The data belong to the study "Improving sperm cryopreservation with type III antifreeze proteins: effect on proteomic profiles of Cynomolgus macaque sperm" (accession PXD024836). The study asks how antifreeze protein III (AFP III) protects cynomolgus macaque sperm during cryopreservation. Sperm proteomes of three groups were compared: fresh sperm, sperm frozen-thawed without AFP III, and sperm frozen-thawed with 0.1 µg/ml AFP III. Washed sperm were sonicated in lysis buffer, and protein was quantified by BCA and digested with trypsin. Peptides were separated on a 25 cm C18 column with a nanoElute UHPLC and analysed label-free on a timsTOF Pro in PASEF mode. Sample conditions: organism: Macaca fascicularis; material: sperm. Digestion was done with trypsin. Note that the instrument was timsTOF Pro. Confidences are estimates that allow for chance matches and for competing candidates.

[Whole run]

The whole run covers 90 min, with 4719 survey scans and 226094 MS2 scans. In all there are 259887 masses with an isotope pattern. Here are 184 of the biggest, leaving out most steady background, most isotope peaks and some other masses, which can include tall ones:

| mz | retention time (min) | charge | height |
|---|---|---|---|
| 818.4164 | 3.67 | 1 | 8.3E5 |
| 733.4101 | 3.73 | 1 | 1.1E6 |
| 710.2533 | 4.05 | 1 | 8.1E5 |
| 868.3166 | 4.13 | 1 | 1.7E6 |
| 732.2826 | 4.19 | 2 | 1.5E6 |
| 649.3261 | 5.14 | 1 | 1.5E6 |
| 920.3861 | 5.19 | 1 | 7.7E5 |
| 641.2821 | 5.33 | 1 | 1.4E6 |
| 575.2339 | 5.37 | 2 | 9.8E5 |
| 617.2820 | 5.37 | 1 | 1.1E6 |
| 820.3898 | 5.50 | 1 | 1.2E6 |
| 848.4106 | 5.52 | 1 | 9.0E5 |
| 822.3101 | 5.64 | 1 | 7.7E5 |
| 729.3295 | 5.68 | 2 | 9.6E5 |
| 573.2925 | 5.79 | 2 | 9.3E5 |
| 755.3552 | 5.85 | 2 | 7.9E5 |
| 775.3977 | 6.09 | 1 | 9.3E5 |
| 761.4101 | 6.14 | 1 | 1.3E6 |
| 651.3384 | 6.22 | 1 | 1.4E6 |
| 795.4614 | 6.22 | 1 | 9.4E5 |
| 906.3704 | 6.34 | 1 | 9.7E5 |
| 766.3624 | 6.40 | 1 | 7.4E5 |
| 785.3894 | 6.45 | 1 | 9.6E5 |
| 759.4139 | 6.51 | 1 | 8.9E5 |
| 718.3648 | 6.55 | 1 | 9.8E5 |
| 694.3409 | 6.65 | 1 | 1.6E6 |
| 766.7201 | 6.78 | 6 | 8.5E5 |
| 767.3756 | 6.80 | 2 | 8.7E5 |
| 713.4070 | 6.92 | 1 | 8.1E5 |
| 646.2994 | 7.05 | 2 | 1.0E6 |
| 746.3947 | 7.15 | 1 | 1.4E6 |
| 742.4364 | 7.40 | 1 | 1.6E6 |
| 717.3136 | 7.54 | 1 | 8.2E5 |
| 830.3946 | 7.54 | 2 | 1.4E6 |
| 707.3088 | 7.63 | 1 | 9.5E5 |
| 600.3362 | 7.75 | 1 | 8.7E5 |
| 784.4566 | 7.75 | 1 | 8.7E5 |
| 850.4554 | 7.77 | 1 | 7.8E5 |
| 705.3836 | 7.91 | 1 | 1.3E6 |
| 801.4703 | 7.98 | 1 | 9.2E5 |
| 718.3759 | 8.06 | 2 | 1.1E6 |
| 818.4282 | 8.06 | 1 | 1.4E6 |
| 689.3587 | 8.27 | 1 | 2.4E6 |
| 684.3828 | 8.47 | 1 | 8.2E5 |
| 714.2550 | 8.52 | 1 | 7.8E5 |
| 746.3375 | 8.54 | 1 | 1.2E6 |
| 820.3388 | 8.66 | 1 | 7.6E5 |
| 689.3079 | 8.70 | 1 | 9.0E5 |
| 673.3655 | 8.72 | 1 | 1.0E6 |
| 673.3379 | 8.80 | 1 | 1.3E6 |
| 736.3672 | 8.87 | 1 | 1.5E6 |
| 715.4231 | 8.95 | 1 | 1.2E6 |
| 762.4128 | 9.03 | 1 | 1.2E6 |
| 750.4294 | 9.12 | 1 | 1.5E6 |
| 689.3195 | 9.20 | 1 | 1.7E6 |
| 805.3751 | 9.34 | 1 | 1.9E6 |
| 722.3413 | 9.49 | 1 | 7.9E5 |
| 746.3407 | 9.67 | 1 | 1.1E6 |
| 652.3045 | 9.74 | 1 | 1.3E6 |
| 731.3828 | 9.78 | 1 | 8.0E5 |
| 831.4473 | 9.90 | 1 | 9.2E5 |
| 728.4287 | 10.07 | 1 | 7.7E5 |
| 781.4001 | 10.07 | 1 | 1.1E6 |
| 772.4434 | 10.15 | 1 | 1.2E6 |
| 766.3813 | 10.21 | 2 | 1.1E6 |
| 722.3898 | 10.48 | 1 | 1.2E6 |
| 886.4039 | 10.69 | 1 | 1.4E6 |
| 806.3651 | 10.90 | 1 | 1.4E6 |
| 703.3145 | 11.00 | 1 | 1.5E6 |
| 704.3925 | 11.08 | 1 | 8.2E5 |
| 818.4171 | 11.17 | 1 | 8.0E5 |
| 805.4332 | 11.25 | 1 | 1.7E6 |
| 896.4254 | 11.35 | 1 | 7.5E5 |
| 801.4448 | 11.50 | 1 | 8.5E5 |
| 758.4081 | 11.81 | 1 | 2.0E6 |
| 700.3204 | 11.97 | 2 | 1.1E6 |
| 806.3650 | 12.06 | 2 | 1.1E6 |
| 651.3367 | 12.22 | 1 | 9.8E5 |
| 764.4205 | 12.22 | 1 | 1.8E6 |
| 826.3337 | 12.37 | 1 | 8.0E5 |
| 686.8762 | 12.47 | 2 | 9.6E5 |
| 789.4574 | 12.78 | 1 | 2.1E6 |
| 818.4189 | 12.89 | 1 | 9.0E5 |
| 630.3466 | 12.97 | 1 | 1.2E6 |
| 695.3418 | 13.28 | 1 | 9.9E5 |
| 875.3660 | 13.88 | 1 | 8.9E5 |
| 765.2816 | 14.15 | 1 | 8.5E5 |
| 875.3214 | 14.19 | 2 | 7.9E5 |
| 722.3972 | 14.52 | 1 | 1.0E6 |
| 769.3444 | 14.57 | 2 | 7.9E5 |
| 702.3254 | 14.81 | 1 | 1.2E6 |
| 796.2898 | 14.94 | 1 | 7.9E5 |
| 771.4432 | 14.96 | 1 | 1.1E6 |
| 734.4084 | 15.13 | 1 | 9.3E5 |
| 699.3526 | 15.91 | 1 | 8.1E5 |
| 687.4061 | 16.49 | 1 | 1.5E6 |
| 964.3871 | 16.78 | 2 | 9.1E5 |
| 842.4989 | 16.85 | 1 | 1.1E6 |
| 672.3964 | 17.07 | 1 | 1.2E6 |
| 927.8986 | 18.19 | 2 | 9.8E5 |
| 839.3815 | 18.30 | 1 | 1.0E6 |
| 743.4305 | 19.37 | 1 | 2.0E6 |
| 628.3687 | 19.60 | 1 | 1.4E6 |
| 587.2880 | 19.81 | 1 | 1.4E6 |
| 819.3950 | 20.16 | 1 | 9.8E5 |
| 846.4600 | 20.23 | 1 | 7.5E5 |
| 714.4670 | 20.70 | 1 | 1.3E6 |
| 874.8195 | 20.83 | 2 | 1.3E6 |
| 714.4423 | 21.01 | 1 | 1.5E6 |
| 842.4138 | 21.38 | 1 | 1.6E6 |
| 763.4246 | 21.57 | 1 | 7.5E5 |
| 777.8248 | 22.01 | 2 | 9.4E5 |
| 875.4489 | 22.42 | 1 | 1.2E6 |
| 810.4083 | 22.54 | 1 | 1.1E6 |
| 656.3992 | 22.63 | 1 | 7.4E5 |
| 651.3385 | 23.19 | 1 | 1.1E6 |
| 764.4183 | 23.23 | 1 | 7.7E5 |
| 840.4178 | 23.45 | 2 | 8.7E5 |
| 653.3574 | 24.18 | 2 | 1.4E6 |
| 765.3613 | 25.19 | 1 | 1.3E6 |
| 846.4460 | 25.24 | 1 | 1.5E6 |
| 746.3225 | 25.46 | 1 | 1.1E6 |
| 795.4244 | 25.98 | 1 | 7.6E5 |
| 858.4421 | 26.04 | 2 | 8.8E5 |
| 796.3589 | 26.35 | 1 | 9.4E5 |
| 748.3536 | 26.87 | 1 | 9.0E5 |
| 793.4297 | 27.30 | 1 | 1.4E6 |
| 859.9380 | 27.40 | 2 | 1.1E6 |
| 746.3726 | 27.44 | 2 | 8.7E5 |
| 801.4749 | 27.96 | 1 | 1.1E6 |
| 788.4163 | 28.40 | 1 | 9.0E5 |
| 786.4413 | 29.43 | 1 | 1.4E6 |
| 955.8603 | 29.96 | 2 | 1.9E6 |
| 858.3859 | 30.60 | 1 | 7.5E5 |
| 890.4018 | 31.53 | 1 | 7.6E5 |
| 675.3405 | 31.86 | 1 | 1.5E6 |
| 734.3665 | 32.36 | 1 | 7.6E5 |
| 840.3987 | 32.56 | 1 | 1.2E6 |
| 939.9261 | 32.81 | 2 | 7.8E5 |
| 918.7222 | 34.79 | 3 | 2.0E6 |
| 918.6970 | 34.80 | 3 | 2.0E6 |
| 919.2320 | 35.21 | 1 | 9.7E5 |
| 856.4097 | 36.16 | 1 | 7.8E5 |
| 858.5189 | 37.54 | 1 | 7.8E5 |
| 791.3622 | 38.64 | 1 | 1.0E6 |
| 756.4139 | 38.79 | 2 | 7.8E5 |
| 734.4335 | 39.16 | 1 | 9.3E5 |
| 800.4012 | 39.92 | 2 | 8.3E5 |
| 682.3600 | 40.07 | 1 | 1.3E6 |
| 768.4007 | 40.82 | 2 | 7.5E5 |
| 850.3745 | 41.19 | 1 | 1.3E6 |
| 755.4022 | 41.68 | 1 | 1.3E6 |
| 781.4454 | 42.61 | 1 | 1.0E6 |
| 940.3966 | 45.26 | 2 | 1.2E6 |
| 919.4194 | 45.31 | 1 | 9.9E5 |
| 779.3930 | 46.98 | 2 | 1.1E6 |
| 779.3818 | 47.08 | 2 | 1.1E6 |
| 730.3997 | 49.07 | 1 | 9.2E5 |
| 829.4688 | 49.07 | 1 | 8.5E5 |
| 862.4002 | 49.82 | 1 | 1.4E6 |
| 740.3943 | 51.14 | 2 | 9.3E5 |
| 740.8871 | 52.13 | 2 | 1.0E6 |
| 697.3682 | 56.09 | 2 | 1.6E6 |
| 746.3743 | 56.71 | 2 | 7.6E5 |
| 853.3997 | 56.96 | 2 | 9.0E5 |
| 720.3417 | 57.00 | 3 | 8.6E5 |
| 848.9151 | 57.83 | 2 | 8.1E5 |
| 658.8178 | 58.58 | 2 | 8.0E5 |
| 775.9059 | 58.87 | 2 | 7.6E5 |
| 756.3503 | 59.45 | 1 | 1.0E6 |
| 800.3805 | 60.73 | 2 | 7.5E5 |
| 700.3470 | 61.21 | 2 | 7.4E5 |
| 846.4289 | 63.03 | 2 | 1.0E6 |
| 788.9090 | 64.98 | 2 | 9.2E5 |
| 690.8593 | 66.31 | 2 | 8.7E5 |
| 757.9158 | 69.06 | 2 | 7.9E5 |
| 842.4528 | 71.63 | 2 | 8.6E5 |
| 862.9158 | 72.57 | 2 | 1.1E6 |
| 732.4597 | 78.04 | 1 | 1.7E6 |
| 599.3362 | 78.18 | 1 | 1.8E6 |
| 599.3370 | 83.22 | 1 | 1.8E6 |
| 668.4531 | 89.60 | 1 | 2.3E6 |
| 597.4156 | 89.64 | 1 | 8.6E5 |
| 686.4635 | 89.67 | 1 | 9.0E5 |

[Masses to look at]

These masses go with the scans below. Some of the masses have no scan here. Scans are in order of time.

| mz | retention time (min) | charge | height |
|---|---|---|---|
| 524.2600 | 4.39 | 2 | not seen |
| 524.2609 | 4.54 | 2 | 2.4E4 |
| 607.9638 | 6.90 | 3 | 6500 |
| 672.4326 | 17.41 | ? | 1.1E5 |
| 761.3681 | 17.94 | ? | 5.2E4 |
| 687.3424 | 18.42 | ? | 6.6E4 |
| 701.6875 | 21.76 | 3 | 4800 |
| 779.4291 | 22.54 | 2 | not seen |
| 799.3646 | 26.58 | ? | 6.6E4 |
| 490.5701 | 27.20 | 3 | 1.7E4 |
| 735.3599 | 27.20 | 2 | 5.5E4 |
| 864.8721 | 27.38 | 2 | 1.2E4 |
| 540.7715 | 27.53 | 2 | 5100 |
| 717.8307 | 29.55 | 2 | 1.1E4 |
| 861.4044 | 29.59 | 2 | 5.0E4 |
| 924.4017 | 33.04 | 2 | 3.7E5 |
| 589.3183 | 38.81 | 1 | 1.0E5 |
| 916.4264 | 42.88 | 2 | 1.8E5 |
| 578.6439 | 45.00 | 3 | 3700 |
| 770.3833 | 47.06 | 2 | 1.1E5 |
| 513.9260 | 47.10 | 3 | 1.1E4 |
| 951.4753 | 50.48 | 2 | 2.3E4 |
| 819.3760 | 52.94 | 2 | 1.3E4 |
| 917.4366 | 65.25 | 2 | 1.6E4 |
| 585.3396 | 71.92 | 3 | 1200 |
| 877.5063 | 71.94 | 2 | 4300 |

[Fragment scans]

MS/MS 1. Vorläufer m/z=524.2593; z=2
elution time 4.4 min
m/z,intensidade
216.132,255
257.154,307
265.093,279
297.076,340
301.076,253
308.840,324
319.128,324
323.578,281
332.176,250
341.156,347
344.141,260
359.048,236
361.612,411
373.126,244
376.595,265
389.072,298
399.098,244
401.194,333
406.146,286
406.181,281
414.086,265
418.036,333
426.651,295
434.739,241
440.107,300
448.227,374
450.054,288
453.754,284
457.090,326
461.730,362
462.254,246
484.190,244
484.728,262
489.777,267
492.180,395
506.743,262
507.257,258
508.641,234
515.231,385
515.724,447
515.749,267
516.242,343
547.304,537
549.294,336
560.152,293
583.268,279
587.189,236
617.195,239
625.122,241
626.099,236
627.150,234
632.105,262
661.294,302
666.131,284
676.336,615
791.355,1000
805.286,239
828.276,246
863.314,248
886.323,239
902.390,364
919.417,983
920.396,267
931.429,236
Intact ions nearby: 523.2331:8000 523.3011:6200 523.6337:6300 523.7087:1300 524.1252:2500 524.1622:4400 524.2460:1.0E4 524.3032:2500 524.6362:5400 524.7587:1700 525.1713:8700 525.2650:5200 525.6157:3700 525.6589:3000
Suggested sequence: KQDEVIC(cam)R (fairly high, 95%)
Peak annotations:
  448.227 y3
  515.749 precursor-NH3²⁺
  547.304 y4
  583.268 b5-NH3
  676.336 y5
  902.390 y7-NH3
  919.417 y7

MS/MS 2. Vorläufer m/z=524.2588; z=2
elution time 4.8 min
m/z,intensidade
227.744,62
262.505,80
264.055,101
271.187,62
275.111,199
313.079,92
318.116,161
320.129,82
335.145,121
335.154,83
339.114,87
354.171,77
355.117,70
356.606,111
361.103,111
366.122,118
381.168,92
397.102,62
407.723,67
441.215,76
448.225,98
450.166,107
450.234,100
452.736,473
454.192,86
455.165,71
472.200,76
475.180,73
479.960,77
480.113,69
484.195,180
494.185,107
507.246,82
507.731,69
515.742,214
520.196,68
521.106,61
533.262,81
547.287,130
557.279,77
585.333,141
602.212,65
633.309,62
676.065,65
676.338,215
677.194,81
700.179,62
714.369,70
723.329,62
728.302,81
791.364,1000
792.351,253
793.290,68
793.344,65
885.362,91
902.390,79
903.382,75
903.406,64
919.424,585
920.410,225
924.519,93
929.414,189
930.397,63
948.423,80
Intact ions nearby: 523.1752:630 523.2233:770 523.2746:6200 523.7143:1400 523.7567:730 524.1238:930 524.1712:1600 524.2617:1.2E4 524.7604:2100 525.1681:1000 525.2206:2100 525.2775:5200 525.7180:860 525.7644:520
The same precursor as scan 1 and at about the same time. Shared peaks include scan 1's y3, y5 and y7.
Suggested sequence: KQDEVIC(cam)R (high, 99%)
Peak annotations:
  318.116 y2-NH3
  335.145 y2
  354.171 b3-H2O
  448.225 y3
  472.200 internal QDEV
  484.195 b4-NH3
  515.742 precursor-NH3²⁺
  676.338 y5
  791.364 y6
  902.390 y7-NH3
  919.424 y7

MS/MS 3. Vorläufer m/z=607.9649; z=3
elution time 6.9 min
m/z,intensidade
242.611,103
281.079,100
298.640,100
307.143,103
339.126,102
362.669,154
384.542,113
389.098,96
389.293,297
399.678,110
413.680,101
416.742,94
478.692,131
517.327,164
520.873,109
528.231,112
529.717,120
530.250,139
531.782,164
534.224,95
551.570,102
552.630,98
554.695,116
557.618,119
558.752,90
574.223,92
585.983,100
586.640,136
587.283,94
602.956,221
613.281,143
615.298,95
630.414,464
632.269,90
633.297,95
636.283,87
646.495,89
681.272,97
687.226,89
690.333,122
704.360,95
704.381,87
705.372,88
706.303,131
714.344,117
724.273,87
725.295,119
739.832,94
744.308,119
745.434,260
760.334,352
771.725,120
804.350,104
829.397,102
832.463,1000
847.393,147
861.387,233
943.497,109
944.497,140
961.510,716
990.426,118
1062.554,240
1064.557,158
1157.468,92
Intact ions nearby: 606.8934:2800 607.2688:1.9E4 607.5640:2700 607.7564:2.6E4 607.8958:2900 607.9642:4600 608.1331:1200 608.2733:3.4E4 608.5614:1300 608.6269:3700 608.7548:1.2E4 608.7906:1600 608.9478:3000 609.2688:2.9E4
Suggested sequence: KNAESTETESDLELKK (high, 99%)
Peak annotations:
  307.143 b6-H2O²⁺
  416.742 y7²⁺
  517.327 y4
  530.250 b5
  531.782 y9²⁺
  613.281 b6-H2O
  630.414 y5
  690.333 y12²⁺
  745.434 y6
  760.334 b7
  829.397 b15-H2O²⁺
  832.463 y7
  847.393 y15²⁺
  861.387 b8
  943.497 y8-H2O
  944.497 y8-NH3
  961.510 y8
  990.426 b9
  1062.554 y9

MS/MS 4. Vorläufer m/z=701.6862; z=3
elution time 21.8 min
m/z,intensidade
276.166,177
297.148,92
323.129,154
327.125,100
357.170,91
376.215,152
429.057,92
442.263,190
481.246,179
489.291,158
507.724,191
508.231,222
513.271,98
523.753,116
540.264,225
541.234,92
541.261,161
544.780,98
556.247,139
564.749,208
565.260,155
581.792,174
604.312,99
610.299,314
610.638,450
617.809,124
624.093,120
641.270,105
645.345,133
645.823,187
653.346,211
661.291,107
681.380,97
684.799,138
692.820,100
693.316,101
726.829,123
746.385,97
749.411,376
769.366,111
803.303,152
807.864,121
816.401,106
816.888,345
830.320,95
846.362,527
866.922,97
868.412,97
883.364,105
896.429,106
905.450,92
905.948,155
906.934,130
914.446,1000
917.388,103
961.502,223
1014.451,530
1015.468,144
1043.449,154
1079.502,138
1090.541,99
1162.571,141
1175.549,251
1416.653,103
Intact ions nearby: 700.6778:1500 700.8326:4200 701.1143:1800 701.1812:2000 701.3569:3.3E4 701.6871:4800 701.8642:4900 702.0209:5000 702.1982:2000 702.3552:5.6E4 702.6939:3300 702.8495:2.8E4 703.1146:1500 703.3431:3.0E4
Suggested sequence: FKPVTNQIEC(cam)HPYLTQK (fairly high, 90%)
Peak annotations:
  276.166 b2
  376.215 y3
  523.753 y8²⁺
  749.411 y6
  905.450 y15-H2O²⁺
  905.948 b15-H2O²⁺
  914.446 y15²⁺
  1175.549 y9

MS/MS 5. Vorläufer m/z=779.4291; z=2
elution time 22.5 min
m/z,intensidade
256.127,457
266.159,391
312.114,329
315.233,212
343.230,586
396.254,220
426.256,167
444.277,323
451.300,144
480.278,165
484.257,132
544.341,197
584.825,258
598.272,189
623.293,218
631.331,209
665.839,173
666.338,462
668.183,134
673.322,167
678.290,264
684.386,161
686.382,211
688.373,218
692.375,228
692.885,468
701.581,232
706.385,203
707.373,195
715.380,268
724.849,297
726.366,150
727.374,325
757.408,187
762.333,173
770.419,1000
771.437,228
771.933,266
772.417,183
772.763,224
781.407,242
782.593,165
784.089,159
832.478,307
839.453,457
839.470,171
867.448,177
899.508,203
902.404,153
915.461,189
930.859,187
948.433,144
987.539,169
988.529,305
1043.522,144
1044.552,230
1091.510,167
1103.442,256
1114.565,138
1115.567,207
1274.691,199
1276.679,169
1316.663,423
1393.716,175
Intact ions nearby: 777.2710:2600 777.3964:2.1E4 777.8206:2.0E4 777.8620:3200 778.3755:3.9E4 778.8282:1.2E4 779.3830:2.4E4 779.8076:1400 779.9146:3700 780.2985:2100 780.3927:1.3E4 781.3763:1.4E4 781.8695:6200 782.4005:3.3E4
Suggested sequence: KITTAGFIIEAEHK (high, 99%)
Peak annotations:
  266.159 y2-H2O
  315.233 a3
  343.230 b3
  444.277 b4
  484.257 y4
  706.385 b13²⁺
  715.380 y13²⁺
  726.366 y6
  770.419 precursor-H2O²⁺
  832.478 b8
  839.470 y7
  1043.522 y9
  1114.565 y10
  1274.691 b12
  1316.663 y12
  1393.716 b13-H2O

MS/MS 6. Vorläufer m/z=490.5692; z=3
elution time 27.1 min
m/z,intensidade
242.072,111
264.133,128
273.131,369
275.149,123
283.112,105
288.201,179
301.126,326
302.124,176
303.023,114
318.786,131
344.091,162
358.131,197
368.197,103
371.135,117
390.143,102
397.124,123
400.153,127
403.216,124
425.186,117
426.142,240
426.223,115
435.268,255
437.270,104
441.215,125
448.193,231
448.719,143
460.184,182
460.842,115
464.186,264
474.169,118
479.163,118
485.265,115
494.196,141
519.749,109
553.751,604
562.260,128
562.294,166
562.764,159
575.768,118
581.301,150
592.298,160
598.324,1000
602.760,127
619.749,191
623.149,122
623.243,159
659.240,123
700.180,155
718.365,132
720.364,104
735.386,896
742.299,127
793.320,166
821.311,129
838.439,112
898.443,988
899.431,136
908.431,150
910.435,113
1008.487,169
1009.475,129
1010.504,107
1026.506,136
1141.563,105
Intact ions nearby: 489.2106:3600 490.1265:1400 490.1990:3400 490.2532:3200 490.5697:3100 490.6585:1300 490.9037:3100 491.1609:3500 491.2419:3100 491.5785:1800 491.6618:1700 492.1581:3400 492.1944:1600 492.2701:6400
Suggested sequence: LTDNQYHYFLR (high, 99%)
Peak annotations:
  288.201 y2
  358.131 internal DNQ
  368.197 y5²⁺
  435.268 y3
  441.215 y6-NH3²⁺
  448.193 internal HYF
  464.186 internal YHY
  562.260 y8-NH3²⁺
  562.764 y8-NH3²⁺ isotope
  581.301 y4-NH3
  598.324 y4
  718.365 y5-NH3
  735.386 y5
  898.443 y6
  1009.475 y7-NH3
  1026.506 y7

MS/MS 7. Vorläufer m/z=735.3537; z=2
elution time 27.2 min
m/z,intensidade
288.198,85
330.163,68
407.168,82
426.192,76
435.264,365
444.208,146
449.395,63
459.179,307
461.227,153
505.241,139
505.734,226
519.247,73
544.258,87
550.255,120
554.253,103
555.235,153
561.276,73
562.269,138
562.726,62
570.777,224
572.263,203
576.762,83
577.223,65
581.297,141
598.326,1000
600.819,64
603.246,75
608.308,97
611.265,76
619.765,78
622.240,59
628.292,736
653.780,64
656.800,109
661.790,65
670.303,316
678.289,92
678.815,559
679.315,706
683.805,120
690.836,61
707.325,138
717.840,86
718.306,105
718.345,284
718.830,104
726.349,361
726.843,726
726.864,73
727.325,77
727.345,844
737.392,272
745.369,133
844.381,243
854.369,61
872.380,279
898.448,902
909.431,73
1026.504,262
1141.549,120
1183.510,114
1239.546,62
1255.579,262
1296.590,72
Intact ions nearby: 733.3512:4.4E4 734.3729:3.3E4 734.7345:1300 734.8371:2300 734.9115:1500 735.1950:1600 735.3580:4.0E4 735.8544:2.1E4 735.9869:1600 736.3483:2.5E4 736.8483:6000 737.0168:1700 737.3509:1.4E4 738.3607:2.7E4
Same neutral mass as scan 6, at another charge and at about the same time. Shared peaks include that scan's y2, y3, y4, y6 and y7.
Suggested sequence: LTDNQYHYFLR (high, 99%)
Peak annotations:
  288.198 y2
  330.163 b3
  426.192 b4-H2O
  435.264 y3
  444.208 b4
  459.179 internal TDNQ
  505.241 y7-NH3²⁺
  554.253 b5-H2O
  555.235 b5-NH3
  561.276 internal HYFL
  562.269 y8-NH3²⁺
  570.777 y8²⁺
  572.263 b5
  581.297 y4-NH3
  598.326 y4
  628.292 y9²⁺
  670.303 y10-NH3²⁺
  678.815 y10²⁺
  679.315 y10²⁺ isotope
  718.306 b6-NH3
  726.349 precursor-H2O²⁺
  726.843 precursor-NH3²⁺
  727.345 precursor-NH3²⁺ isotope
  844.381 a7
  854.369 b7-H2O
  872.380 b7
  898.448 y6
  1026.504 y7
  1255.579 y9

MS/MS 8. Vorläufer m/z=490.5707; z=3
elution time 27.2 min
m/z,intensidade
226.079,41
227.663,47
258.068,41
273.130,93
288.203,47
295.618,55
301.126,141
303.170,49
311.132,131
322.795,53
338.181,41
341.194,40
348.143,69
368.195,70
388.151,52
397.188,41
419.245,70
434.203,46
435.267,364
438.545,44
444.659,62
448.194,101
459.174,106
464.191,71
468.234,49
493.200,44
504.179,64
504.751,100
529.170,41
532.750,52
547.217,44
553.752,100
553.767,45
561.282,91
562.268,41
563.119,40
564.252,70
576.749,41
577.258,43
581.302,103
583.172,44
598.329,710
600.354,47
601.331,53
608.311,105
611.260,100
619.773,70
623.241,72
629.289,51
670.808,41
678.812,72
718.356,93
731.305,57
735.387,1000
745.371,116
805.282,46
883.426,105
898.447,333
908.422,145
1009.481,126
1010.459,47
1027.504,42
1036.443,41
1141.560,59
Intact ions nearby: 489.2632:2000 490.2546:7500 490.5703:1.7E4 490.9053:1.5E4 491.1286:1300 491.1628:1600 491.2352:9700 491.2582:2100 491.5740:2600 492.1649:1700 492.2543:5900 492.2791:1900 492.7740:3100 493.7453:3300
The same neutral mass as scan 7, in a different charge state and at about the same time. Shared peaks include that scan's y2, y3, y4, y6 and y10²⁺.
Suggested sequence: LTDNQYHYFLR (high, 99%)
Peak annotations:
  273.130 internal YH-CO
  288.203 y2
  301.126 internal YH
  368.195 y5²⁺
  435.267 y3
  448.194 internal HYF
  464.191 internal YHY
  562.268 y8-NH3²⁺
  581.302 y4-NH3
  598.329 y4
  611.260 internal YHYF
  619.773 y9-NH3²⁺
  678.812 y10²⁺
  718.356 y5-NH3
  735.387 y5
  898.447 y6
  1009.481 y7-NH3

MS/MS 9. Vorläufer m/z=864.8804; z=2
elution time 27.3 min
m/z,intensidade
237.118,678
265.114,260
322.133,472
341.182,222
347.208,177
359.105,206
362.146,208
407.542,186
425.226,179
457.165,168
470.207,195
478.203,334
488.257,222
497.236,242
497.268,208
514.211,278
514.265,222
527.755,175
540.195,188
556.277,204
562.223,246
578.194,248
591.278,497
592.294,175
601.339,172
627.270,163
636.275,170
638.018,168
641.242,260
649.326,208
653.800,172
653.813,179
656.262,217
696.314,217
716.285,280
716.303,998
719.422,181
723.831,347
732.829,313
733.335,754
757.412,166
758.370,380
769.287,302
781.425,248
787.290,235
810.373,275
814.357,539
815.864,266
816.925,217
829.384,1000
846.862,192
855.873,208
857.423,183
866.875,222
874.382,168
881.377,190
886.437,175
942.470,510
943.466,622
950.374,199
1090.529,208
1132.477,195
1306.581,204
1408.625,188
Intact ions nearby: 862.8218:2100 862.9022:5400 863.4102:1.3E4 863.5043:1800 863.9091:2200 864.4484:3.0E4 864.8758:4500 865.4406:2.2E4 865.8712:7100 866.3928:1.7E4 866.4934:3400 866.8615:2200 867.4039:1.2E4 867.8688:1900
Suggested sequence: TYGTGC(cam)FLLC(cam)NTGHK (high, 99%)
Peak annotations:
  237.118 a2
  265.114 b2
  322.133 b3
  478.203 internal GC(cam)FL
  556.277 y5
  653.800 y11²⁺
  716.303 y6
  732.829 y13²⁺
  769.287 b7-H2O
  787.290 b7
  814.357 y14²⁺
  829.384 y7
  855.873 precursor-H2O²⁺
  942.470 y8
  1306.581 y11

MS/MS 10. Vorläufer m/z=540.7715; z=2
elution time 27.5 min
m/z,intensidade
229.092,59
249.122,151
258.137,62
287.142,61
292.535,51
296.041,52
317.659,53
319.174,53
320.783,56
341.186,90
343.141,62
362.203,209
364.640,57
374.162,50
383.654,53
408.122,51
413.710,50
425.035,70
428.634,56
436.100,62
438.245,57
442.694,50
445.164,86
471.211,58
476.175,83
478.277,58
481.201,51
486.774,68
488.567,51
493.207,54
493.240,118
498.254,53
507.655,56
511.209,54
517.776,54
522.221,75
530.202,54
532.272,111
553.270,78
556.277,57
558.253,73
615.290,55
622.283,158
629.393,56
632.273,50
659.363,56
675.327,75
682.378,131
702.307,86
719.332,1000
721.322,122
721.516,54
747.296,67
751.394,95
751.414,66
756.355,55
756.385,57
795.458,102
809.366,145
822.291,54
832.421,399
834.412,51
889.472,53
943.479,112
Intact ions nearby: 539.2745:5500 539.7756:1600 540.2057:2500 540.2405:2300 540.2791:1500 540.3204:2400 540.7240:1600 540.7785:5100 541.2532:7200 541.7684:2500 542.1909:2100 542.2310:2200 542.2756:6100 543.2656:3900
Suggested sequence: TFLPEMSQK (high, 99%)
Peak annotations:
  249.122 b2
  362.203 b3
  476.175 internal EMSQ
  493.240 y4
  622.283 y5
  702.307 y6-NH3
  719.332 b6
  832.421 y7

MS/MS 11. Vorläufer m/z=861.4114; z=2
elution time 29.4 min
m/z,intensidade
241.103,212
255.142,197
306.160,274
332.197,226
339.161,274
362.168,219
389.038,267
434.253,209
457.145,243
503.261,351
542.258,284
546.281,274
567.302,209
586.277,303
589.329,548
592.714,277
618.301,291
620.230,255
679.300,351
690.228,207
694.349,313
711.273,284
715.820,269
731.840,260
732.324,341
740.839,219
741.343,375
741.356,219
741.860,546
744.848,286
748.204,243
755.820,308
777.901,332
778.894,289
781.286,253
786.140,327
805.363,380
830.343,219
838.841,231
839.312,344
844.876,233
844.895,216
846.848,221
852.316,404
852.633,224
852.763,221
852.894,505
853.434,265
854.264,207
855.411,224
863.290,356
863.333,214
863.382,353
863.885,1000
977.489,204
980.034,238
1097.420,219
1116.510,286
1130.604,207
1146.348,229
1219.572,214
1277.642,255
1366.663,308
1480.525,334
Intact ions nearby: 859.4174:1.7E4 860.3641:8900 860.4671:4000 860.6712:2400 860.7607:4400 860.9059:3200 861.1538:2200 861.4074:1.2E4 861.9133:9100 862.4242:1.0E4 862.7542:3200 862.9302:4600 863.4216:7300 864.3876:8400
Suggested sequence: LQNFNEEGTTEKPSK (very low, 35%)
Peak annotations:
  339.161 b3-NH3
  503.261 b4
  731.840 y13-H2O²⁺
  732.324 y13-NH3²⁺
  740.839 y13²⁺
  741.343 y13²⁺ isotope
  744.848 b13²⁺
  852.894 precursor-NH3²⁺
  1116.510 b10-H2O
  1219.572 y11
  1366.663 y12

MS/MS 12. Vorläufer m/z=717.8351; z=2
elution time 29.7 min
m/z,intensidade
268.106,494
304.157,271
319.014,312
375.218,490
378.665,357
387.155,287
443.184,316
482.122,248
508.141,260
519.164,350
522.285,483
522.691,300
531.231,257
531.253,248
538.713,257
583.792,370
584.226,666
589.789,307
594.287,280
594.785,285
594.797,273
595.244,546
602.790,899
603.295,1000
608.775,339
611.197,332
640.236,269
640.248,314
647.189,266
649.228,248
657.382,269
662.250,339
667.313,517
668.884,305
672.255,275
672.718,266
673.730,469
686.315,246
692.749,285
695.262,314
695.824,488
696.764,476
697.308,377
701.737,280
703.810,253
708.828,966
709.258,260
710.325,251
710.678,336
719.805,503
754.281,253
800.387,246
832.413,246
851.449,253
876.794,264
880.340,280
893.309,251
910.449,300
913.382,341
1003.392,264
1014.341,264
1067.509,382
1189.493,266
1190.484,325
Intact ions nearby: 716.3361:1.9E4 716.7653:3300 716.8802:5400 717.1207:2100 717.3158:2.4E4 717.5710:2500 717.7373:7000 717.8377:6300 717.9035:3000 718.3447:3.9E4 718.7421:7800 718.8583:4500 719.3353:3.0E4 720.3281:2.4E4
Suggested sequence: TEHSESELFEVK (high, 99%)
Peak annotations:
  375.218 y3
  522.285 y4
  584.226 b5
  594.287 y10-NH3²⁺
  594.785 y10-NH3²⁺ isotope
  595.244 b10²⁺
  602.790 y10²⁺
  603.295 y10²⁺ isotope
  667.313 y11²⁺
  708.828 precursor-H2O²⁺
  851.449 y7
  913.382 b8
  1067.509 y9
  1189.493 b10

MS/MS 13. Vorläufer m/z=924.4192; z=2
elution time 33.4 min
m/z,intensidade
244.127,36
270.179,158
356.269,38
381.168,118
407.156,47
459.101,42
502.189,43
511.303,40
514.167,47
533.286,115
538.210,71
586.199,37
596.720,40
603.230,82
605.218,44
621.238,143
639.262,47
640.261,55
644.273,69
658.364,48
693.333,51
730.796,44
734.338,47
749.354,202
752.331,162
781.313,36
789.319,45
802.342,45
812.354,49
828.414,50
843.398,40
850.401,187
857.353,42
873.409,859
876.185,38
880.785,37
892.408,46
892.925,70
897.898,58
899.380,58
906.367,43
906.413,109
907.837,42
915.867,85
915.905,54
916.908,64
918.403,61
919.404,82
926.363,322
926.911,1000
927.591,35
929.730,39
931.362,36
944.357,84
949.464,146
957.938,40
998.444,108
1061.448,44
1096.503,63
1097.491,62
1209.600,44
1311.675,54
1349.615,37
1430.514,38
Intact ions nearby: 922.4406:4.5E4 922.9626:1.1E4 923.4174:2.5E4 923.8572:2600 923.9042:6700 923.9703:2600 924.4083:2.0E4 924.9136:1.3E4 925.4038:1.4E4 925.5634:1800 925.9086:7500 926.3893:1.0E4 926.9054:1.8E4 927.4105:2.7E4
Suggested sequence: STGYETLM(ox)VTSEDGITK (fairly high, 90%)
Peak annotations:
  533.286 y5
  538.210 b5
  621.238 b6-H2O
  639.262 b6
  734.338 b7-H2O
  749.354 y7
  752.331 b7
  850.401 y8
  899.380 b8
  915.905 precursor-NH3²⁺
  949.464 y9
  998.444 b9
  1096.503 y10
  1209.600 y11

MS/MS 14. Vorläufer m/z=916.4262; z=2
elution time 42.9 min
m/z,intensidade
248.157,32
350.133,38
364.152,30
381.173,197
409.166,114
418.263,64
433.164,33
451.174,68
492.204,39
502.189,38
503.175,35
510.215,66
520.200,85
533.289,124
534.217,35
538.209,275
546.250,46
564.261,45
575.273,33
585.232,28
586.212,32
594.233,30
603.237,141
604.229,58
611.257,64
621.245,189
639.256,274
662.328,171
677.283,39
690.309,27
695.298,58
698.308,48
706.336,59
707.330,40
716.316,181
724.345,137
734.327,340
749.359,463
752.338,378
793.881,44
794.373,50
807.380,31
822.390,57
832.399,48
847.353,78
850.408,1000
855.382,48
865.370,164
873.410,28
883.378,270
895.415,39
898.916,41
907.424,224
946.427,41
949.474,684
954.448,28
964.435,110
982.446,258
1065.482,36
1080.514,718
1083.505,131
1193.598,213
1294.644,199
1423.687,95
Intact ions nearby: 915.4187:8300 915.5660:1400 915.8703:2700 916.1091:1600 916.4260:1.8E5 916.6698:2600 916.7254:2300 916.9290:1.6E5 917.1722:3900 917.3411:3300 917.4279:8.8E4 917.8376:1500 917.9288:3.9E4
Relative to scan 13, the neutral mass is about 15.99 Da lighter. Shared peaks include that scan's b5, b6, b7, y5, y7, y8 and y9. Shifted by that mass: scan 13's b8 to 883.378, b9 to 982.446, y10 to 1080.514, y11 to 1193.598.
Suggested sequence: STGYETLMVTSEDGITK (high, 99%)
Peak annotations:
  248.157 y2
  350.133 internal GYE
  381.173 a4
  409.166 b4
  418.263 y4
  510.215 a5
  520.200 b5-H2O
  533.289 y5
  538.209 b5
  611.257 a6
  621.245 b6-H2O
  639.256 b6
  662.328 y6
  724.345 a7
  734.327 b7-H2O
  749.359 y7
  752.338 b7
  793.881 y14²⁺
  822.390 y15²⁺
  832.399 y8-H2O
  850.408 y8
  855.382 a8
  865.370 b8-H2O
  883.378 b8
  907.424 precursor-H2O²⁺
  949.474 y9
  954.448 a9
  964.435 b9-H2O
  982.446 b9
  1065.482 b10-H2O
  1080.514 y10
  1193.598 y11
  1294.644 y12
  1423.687 y13

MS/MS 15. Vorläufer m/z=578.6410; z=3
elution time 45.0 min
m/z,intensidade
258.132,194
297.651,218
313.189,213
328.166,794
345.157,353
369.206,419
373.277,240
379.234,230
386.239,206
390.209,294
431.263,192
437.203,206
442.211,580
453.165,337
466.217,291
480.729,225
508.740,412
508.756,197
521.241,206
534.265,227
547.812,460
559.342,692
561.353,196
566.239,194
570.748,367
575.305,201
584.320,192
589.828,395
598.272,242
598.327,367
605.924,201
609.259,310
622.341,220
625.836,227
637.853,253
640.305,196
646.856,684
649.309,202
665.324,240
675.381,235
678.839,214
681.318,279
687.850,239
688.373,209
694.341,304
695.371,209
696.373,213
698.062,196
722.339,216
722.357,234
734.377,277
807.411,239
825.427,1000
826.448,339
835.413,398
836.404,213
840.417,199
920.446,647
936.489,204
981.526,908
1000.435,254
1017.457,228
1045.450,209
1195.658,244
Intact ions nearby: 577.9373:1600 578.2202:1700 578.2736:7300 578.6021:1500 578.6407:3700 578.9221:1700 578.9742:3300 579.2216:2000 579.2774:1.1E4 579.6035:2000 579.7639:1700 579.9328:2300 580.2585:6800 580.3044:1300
Suggested sequence: PMVNPTLGVHEADLLK (fairly high, 90%)
Peak annotations:
  328.166 b3
  345.157 internal MVN
  373.277 y3
  442.211 b4
  453.165 internal HEAD
  521.241 b5-H2O
  547.812 y10²⁺
  559.342 y5
  589.828 y11-NH3²⁺
  598.327 y11²⁺
  637.853 y12-H2O²⁺
  640.305 b6
  646.856 y12²⁺
  681.318 b13²⁺
  688.373 y6
  695.371 y13-NH3²⁺
  825.427 y7
  981.526 y9
  1195.658 y11

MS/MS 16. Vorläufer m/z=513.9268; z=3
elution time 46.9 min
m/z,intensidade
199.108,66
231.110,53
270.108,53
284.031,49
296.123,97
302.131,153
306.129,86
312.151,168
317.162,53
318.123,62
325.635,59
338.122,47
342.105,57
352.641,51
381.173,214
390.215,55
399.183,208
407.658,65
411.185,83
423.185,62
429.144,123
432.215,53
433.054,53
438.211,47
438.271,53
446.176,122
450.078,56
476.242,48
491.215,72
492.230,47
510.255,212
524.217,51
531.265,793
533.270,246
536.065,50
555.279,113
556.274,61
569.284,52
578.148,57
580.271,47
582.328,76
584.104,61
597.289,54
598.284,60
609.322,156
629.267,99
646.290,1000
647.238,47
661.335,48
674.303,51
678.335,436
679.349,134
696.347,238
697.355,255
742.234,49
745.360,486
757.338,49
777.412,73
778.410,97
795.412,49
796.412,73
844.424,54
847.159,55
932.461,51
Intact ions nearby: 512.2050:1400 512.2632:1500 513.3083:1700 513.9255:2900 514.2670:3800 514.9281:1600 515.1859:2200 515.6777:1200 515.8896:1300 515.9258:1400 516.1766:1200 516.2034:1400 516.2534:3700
Suggested sequence: VPTPDVSVVDLT(-h2o)C(cam)R (low, 40%)
Peak annotations:
  302.131 internal DVS
  312.151 internal PDV
  318.123 y2-NH3
  399.183 internal PDVS
  411.185 internal PTPD
  510.255 b5
  531.265 y4
  609.322 b6
  629.267 y5-NH3
  646.290 y5
  678.335 b7-H2O
  696.347 b7
  745.360 y6
  777.412 b8-H2O
  795.412 b8
  844.424 y7

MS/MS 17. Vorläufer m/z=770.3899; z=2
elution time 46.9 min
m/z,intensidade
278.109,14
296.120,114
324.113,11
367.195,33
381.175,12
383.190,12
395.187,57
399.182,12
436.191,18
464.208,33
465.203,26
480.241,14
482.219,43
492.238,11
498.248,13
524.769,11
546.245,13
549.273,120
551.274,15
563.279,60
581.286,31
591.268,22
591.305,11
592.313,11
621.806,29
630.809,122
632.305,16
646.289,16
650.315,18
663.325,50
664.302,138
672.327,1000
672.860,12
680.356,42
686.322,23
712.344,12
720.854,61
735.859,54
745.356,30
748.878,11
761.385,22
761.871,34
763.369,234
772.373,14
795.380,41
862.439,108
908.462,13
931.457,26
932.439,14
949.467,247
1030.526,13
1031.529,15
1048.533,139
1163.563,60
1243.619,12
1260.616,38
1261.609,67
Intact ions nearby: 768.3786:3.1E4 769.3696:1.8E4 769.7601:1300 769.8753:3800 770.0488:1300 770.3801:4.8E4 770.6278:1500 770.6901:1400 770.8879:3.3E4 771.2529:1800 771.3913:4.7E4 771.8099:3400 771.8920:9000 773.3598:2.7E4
Suggested sequence: VPT(-h2o)PDVSVVDLTC(cam)R (fairly high, 90%)
Peak annotations:
  278.109 internal T(-h2o)PD-H2O
  296.120 internal T(-h2o)PD
  395.187 internal T(-h2o)PDV
  399.182 internal PDVS
  436.191 y3
  492.238 b5
  498.248 internal PDVSV
  524.769 y9²⁺
  549.273 y4
  591.305 b6
  621.806 y11-H2O²⁺
  630.809 y11²⁺
  646.289 y5-H2O
  663.325 y12-H2O²⁺
  664.302 y5
  672.327 y12²⁺
  712.344 y13-NH3²⁺
  720.854 y13²⁺
  745.356 y6-H2O
  761.385 precursor-H2O²⁺
  761.871 precursor-NH3²⁺
  763.369 y6
  862.439 y7
  931.457 y8-H2O
  932.439 y8-NH3
  949.467 y8
  1030.526 y9-H2O
  1031.529 y9-H2O isotope
  1048.533 y9
  1163.563 y10
  1260.616 y11

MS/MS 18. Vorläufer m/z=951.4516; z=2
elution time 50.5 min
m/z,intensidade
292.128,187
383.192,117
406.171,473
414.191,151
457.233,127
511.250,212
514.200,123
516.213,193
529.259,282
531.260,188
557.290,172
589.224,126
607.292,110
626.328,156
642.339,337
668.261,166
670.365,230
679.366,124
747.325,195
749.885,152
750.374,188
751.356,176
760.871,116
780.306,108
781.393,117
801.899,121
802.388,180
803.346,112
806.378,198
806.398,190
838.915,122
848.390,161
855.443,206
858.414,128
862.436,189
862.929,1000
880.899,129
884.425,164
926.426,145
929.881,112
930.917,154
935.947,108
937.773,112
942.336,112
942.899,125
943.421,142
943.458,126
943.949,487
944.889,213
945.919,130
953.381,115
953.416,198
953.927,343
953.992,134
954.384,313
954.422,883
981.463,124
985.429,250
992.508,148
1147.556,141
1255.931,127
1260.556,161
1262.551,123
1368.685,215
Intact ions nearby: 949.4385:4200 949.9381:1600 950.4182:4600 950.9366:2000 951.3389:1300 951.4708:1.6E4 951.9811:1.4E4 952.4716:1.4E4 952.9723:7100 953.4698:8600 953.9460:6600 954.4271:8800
Suggested sequence: DALTQINVHYGGVQNLC(cam) (high, 99%)
Peak annotations:
  292.128 y2
  383.192 b4-H2O
  406.171 y3
  457.233 internal TQIN
  511.250 b5-H2O
  529.259 b5
  642.339 b6
  747.325 y7
  751.356 y13²⁺
  801.899 y14²⁺
  855.443 b8
  858.414 y15²⁺
  862.436 b16²⁺
  992.508 b9
  1260.556 y11
  1368.685 b13

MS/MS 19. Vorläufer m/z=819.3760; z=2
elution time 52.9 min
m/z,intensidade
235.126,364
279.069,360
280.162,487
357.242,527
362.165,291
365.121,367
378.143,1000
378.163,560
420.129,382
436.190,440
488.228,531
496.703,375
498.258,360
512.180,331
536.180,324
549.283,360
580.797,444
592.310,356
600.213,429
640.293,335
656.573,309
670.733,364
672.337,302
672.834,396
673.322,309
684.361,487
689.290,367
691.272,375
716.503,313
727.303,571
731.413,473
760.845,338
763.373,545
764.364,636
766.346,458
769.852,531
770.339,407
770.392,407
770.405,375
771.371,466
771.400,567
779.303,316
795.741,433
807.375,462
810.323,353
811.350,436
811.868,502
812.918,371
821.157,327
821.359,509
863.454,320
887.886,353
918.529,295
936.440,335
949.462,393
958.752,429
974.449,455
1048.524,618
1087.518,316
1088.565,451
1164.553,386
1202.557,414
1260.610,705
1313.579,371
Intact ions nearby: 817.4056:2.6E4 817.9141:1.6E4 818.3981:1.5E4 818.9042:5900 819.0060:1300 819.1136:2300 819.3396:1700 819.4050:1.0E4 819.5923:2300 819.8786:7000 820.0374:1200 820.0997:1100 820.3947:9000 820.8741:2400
Relative to scan 17, the neutral mass is about 97.97 Da heavier. Recurring here: that scan's y3, y4, y6, y8, y9 and y11. Shifted by that mass, divided by the ion's charge: scan 17's b6 to 689.290, y13²⁺ to 769.852.
Suggested sequence: VPT(ph)PDVSVVDLTC(cam)R (high, 98%)
Peak annotations:
  280.162 b3-H3PO4
  378.143 b3
  436.190 y3
  549.283 y4
  672.337 y12-H3PO4²⁺
  672.834 y12-H3PO4²⁺ isotope
  689.290 b6
  760.845 y13-H2O²⁺
  763.373 y6
  769.852 y13²⁺
  770.392 precursor-H3PO4²⁺
  949.462 y8
  974.449 b9
  1048.524 y9
  1202.557 b11
  1260.610 y11

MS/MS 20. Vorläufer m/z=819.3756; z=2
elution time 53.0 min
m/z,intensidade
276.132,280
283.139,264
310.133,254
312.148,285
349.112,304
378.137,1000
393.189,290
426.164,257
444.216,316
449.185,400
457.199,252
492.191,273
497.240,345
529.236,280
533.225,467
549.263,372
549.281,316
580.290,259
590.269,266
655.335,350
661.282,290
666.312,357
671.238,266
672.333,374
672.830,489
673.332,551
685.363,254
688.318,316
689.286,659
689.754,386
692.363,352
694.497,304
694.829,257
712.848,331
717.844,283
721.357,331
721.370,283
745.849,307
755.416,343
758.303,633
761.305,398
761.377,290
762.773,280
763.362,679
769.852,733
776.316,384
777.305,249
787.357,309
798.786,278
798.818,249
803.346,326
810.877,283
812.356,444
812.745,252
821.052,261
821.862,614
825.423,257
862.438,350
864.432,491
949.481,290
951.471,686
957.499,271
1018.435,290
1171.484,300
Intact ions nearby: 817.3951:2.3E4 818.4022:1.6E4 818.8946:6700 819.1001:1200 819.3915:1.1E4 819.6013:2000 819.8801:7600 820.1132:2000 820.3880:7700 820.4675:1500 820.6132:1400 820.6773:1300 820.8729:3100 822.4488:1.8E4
The same precursor as scan 19 and at about the same time. Shared peaks include that scan's b3, b6, y4, y6, y8 and y13²⁺.
Suggested sequence: VPT(ph)PDVSVVDLTC(cam)R (fairly high, 85%)
Peak annotations:
  378.137 b3
  549.281 y4
  672.333 y12-H3PO4²⁺
  672.830 y12-H3PO4²⁺ isotope
  673.332 y12-H3PO4²⁺ 2nd isotope
  689.286 b6
  758.303 b7-H2O
  763.362 y6
  769.852 y13²⁺
  776.316 b7
  810.877 precursor-NH3²⁺
  862.438 y7
  949.481 y8

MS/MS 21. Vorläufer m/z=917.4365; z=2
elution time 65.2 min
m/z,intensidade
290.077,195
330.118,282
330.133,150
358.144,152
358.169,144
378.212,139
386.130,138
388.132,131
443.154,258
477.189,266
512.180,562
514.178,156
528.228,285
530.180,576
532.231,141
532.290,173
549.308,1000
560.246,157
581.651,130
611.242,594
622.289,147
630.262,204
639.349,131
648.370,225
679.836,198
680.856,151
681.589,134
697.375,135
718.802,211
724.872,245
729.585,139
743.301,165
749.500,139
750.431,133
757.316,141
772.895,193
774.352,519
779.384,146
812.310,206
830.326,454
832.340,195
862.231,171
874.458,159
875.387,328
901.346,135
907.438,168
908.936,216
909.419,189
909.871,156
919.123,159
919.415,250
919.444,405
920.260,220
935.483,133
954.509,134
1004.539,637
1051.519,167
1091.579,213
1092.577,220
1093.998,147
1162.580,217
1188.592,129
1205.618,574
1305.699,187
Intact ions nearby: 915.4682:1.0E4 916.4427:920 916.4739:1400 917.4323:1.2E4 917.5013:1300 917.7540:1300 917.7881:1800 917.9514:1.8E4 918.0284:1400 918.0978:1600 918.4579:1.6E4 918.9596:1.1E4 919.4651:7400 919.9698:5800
Suggested sequence: C(pyrocam)ELGSVNSSPATVINFR (low, 40%)
Peak annotations:
  358.144 a3
  358.169 internal GSVN
  386.130 b3
  443.154 b4
  512.180 b5-H2O
  530.180 b5
  532.290 y4-NH3
  549.308 y4
  611.242 b6-H2O
  648.370 y5
  724.872 y14²⁺
  743.301 b7
  772.895 y15-NH3²⁺
  812.310 b8-H2O
  830.326 b8
  908.936 precursor-NH3²⁺
  1004.539 y9
  1091.579 y10
  1092.577 y10 isotope
  1188.592 y11-NH3
  1205.618 y11

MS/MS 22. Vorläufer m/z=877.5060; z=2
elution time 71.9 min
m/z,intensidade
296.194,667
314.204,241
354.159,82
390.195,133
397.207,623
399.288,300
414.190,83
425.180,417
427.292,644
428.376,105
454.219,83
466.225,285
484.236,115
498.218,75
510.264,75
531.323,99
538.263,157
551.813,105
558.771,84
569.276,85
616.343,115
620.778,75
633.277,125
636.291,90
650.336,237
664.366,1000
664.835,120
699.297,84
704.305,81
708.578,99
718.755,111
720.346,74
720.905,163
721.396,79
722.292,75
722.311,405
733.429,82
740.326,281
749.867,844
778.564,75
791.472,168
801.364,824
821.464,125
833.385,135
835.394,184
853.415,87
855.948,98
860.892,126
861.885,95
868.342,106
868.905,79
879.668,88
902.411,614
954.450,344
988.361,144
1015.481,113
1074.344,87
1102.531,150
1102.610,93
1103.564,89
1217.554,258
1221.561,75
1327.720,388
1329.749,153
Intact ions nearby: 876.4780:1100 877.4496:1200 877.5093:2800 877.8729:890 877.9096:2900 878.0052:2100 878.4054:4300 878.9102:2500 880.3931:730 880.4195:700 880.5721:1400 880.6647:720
Suggested sequence: LTVIPQDPVLFVGTVR (fairly high, 90%)
Peak annotations:
  296.194 b3-H2O
  314.204 b3
  427.292 b4
  531.323 y5
  551.813 y10²⁺
  664.366 y12²⁺
  720.905 y13²⁺
  791.472 y7
  1102.610 y10
  1327.720 y12

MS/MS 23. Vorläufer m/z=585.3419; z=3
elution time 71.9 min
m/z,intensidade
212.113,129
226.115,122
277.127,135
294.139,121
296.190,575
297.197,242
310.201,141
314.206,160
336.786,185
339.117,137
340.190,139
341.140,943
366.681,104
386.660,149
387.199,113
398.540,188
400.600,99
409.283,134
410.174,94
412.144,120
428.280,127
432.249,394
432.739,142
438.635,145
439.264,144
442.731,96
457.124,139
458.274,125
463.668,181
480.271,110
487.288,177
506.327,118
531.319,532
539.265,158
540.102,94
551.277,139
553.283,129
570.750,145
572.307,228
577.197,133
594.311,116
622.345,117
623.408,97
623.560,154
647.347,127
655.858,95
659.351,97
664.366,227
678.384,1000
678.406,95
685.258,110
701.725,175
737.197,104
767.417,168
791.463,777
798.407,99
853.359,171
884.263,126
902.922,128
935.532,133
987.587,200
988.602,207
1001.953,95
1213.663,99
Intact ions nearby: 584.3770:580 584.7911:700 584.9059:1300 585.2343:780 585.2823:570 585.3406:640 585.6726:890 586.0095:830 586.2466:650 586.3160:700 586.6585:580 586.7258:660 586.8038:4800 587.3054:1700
The same neutral mass as scan 22, at another charge and at about the same time. Shared peaks include that scan's b3, y5, y7 and y12²⁺.
Suggested sequence: LTVIPQDPVLFVGTVR (fairly high, 90%)
Peak annotations:
  296.190 b3-H2O
  314.206 b3
  341.140 internal PQD
  409.283 b4-H2O
  432.249 y4
  506.327 b5-H2O
  531.319 y5
  655.858 y12-NH3²⁺
  664.366 y12²⁺
  678.384 y6
  767.417 b7
  791.463 y7
  987.587 y9
  1213.663 y11-NH3

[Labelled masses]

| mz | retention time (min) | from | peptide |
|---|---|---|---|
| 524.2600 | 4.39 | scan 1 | KQDEVIC(cam)R |
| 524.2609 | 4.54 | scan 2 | KQDEVIC(cam)R |
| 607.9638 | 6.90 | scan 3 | KNAESTETESDLELKK |
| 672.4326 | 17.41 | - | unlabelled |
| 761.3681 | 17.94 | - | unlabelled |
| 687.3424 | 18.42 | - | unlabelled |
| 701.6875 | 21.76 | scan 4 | FKPVTNQIEC(cam)HPYLTQK |
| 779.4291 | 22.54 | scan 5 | KITTAGFIIEAEHK |
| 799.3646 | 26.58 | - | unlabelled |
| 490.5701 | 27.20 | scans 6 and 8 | LTDNQYHYFLR |
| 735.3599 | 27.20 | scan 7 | LTDNQYHYFLR |
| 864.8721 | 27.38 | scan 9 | TYGTGC(cam)FLLC(cam)NTGHK |
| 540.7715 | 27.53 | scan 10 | TFLPEMSQK |
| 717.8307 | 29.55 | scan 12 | TEHSESELFEVK |
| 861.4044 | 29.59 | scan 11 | LQNFNEEGTTEKPSK (only a guess) |
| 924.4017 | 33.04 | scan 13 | STGYETLM(ox)VTSEDGITK |
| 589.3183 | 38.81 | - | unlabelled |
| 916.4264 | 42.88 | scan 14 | STGYETLMVTSEDGITK |
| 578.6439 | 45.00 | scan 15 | PMVNPTLGVHEADLLK |
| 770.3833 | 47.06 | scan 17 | VPT(-h2o)PDVSVVDLTC(cam)R |
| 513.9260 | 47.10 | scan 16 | VPTPDVSVVDLT(-h2o)C(cam)R (only a guess) |
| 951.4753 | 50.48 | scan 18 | DALTQINVHYGGVQNLC(cam) |
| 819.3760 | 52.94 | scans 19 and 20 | VPT(ph)PDVSVVDLTC(cam)R |
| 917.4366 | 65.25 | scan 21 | C(pyrocam)ELGSVNSSPATVINFR (only a guess) |
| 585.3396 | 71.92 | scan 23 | LTVIPQDPVLFVGTVR |
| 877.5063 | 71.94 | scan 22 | LTVIPQDPVLFVGTVR |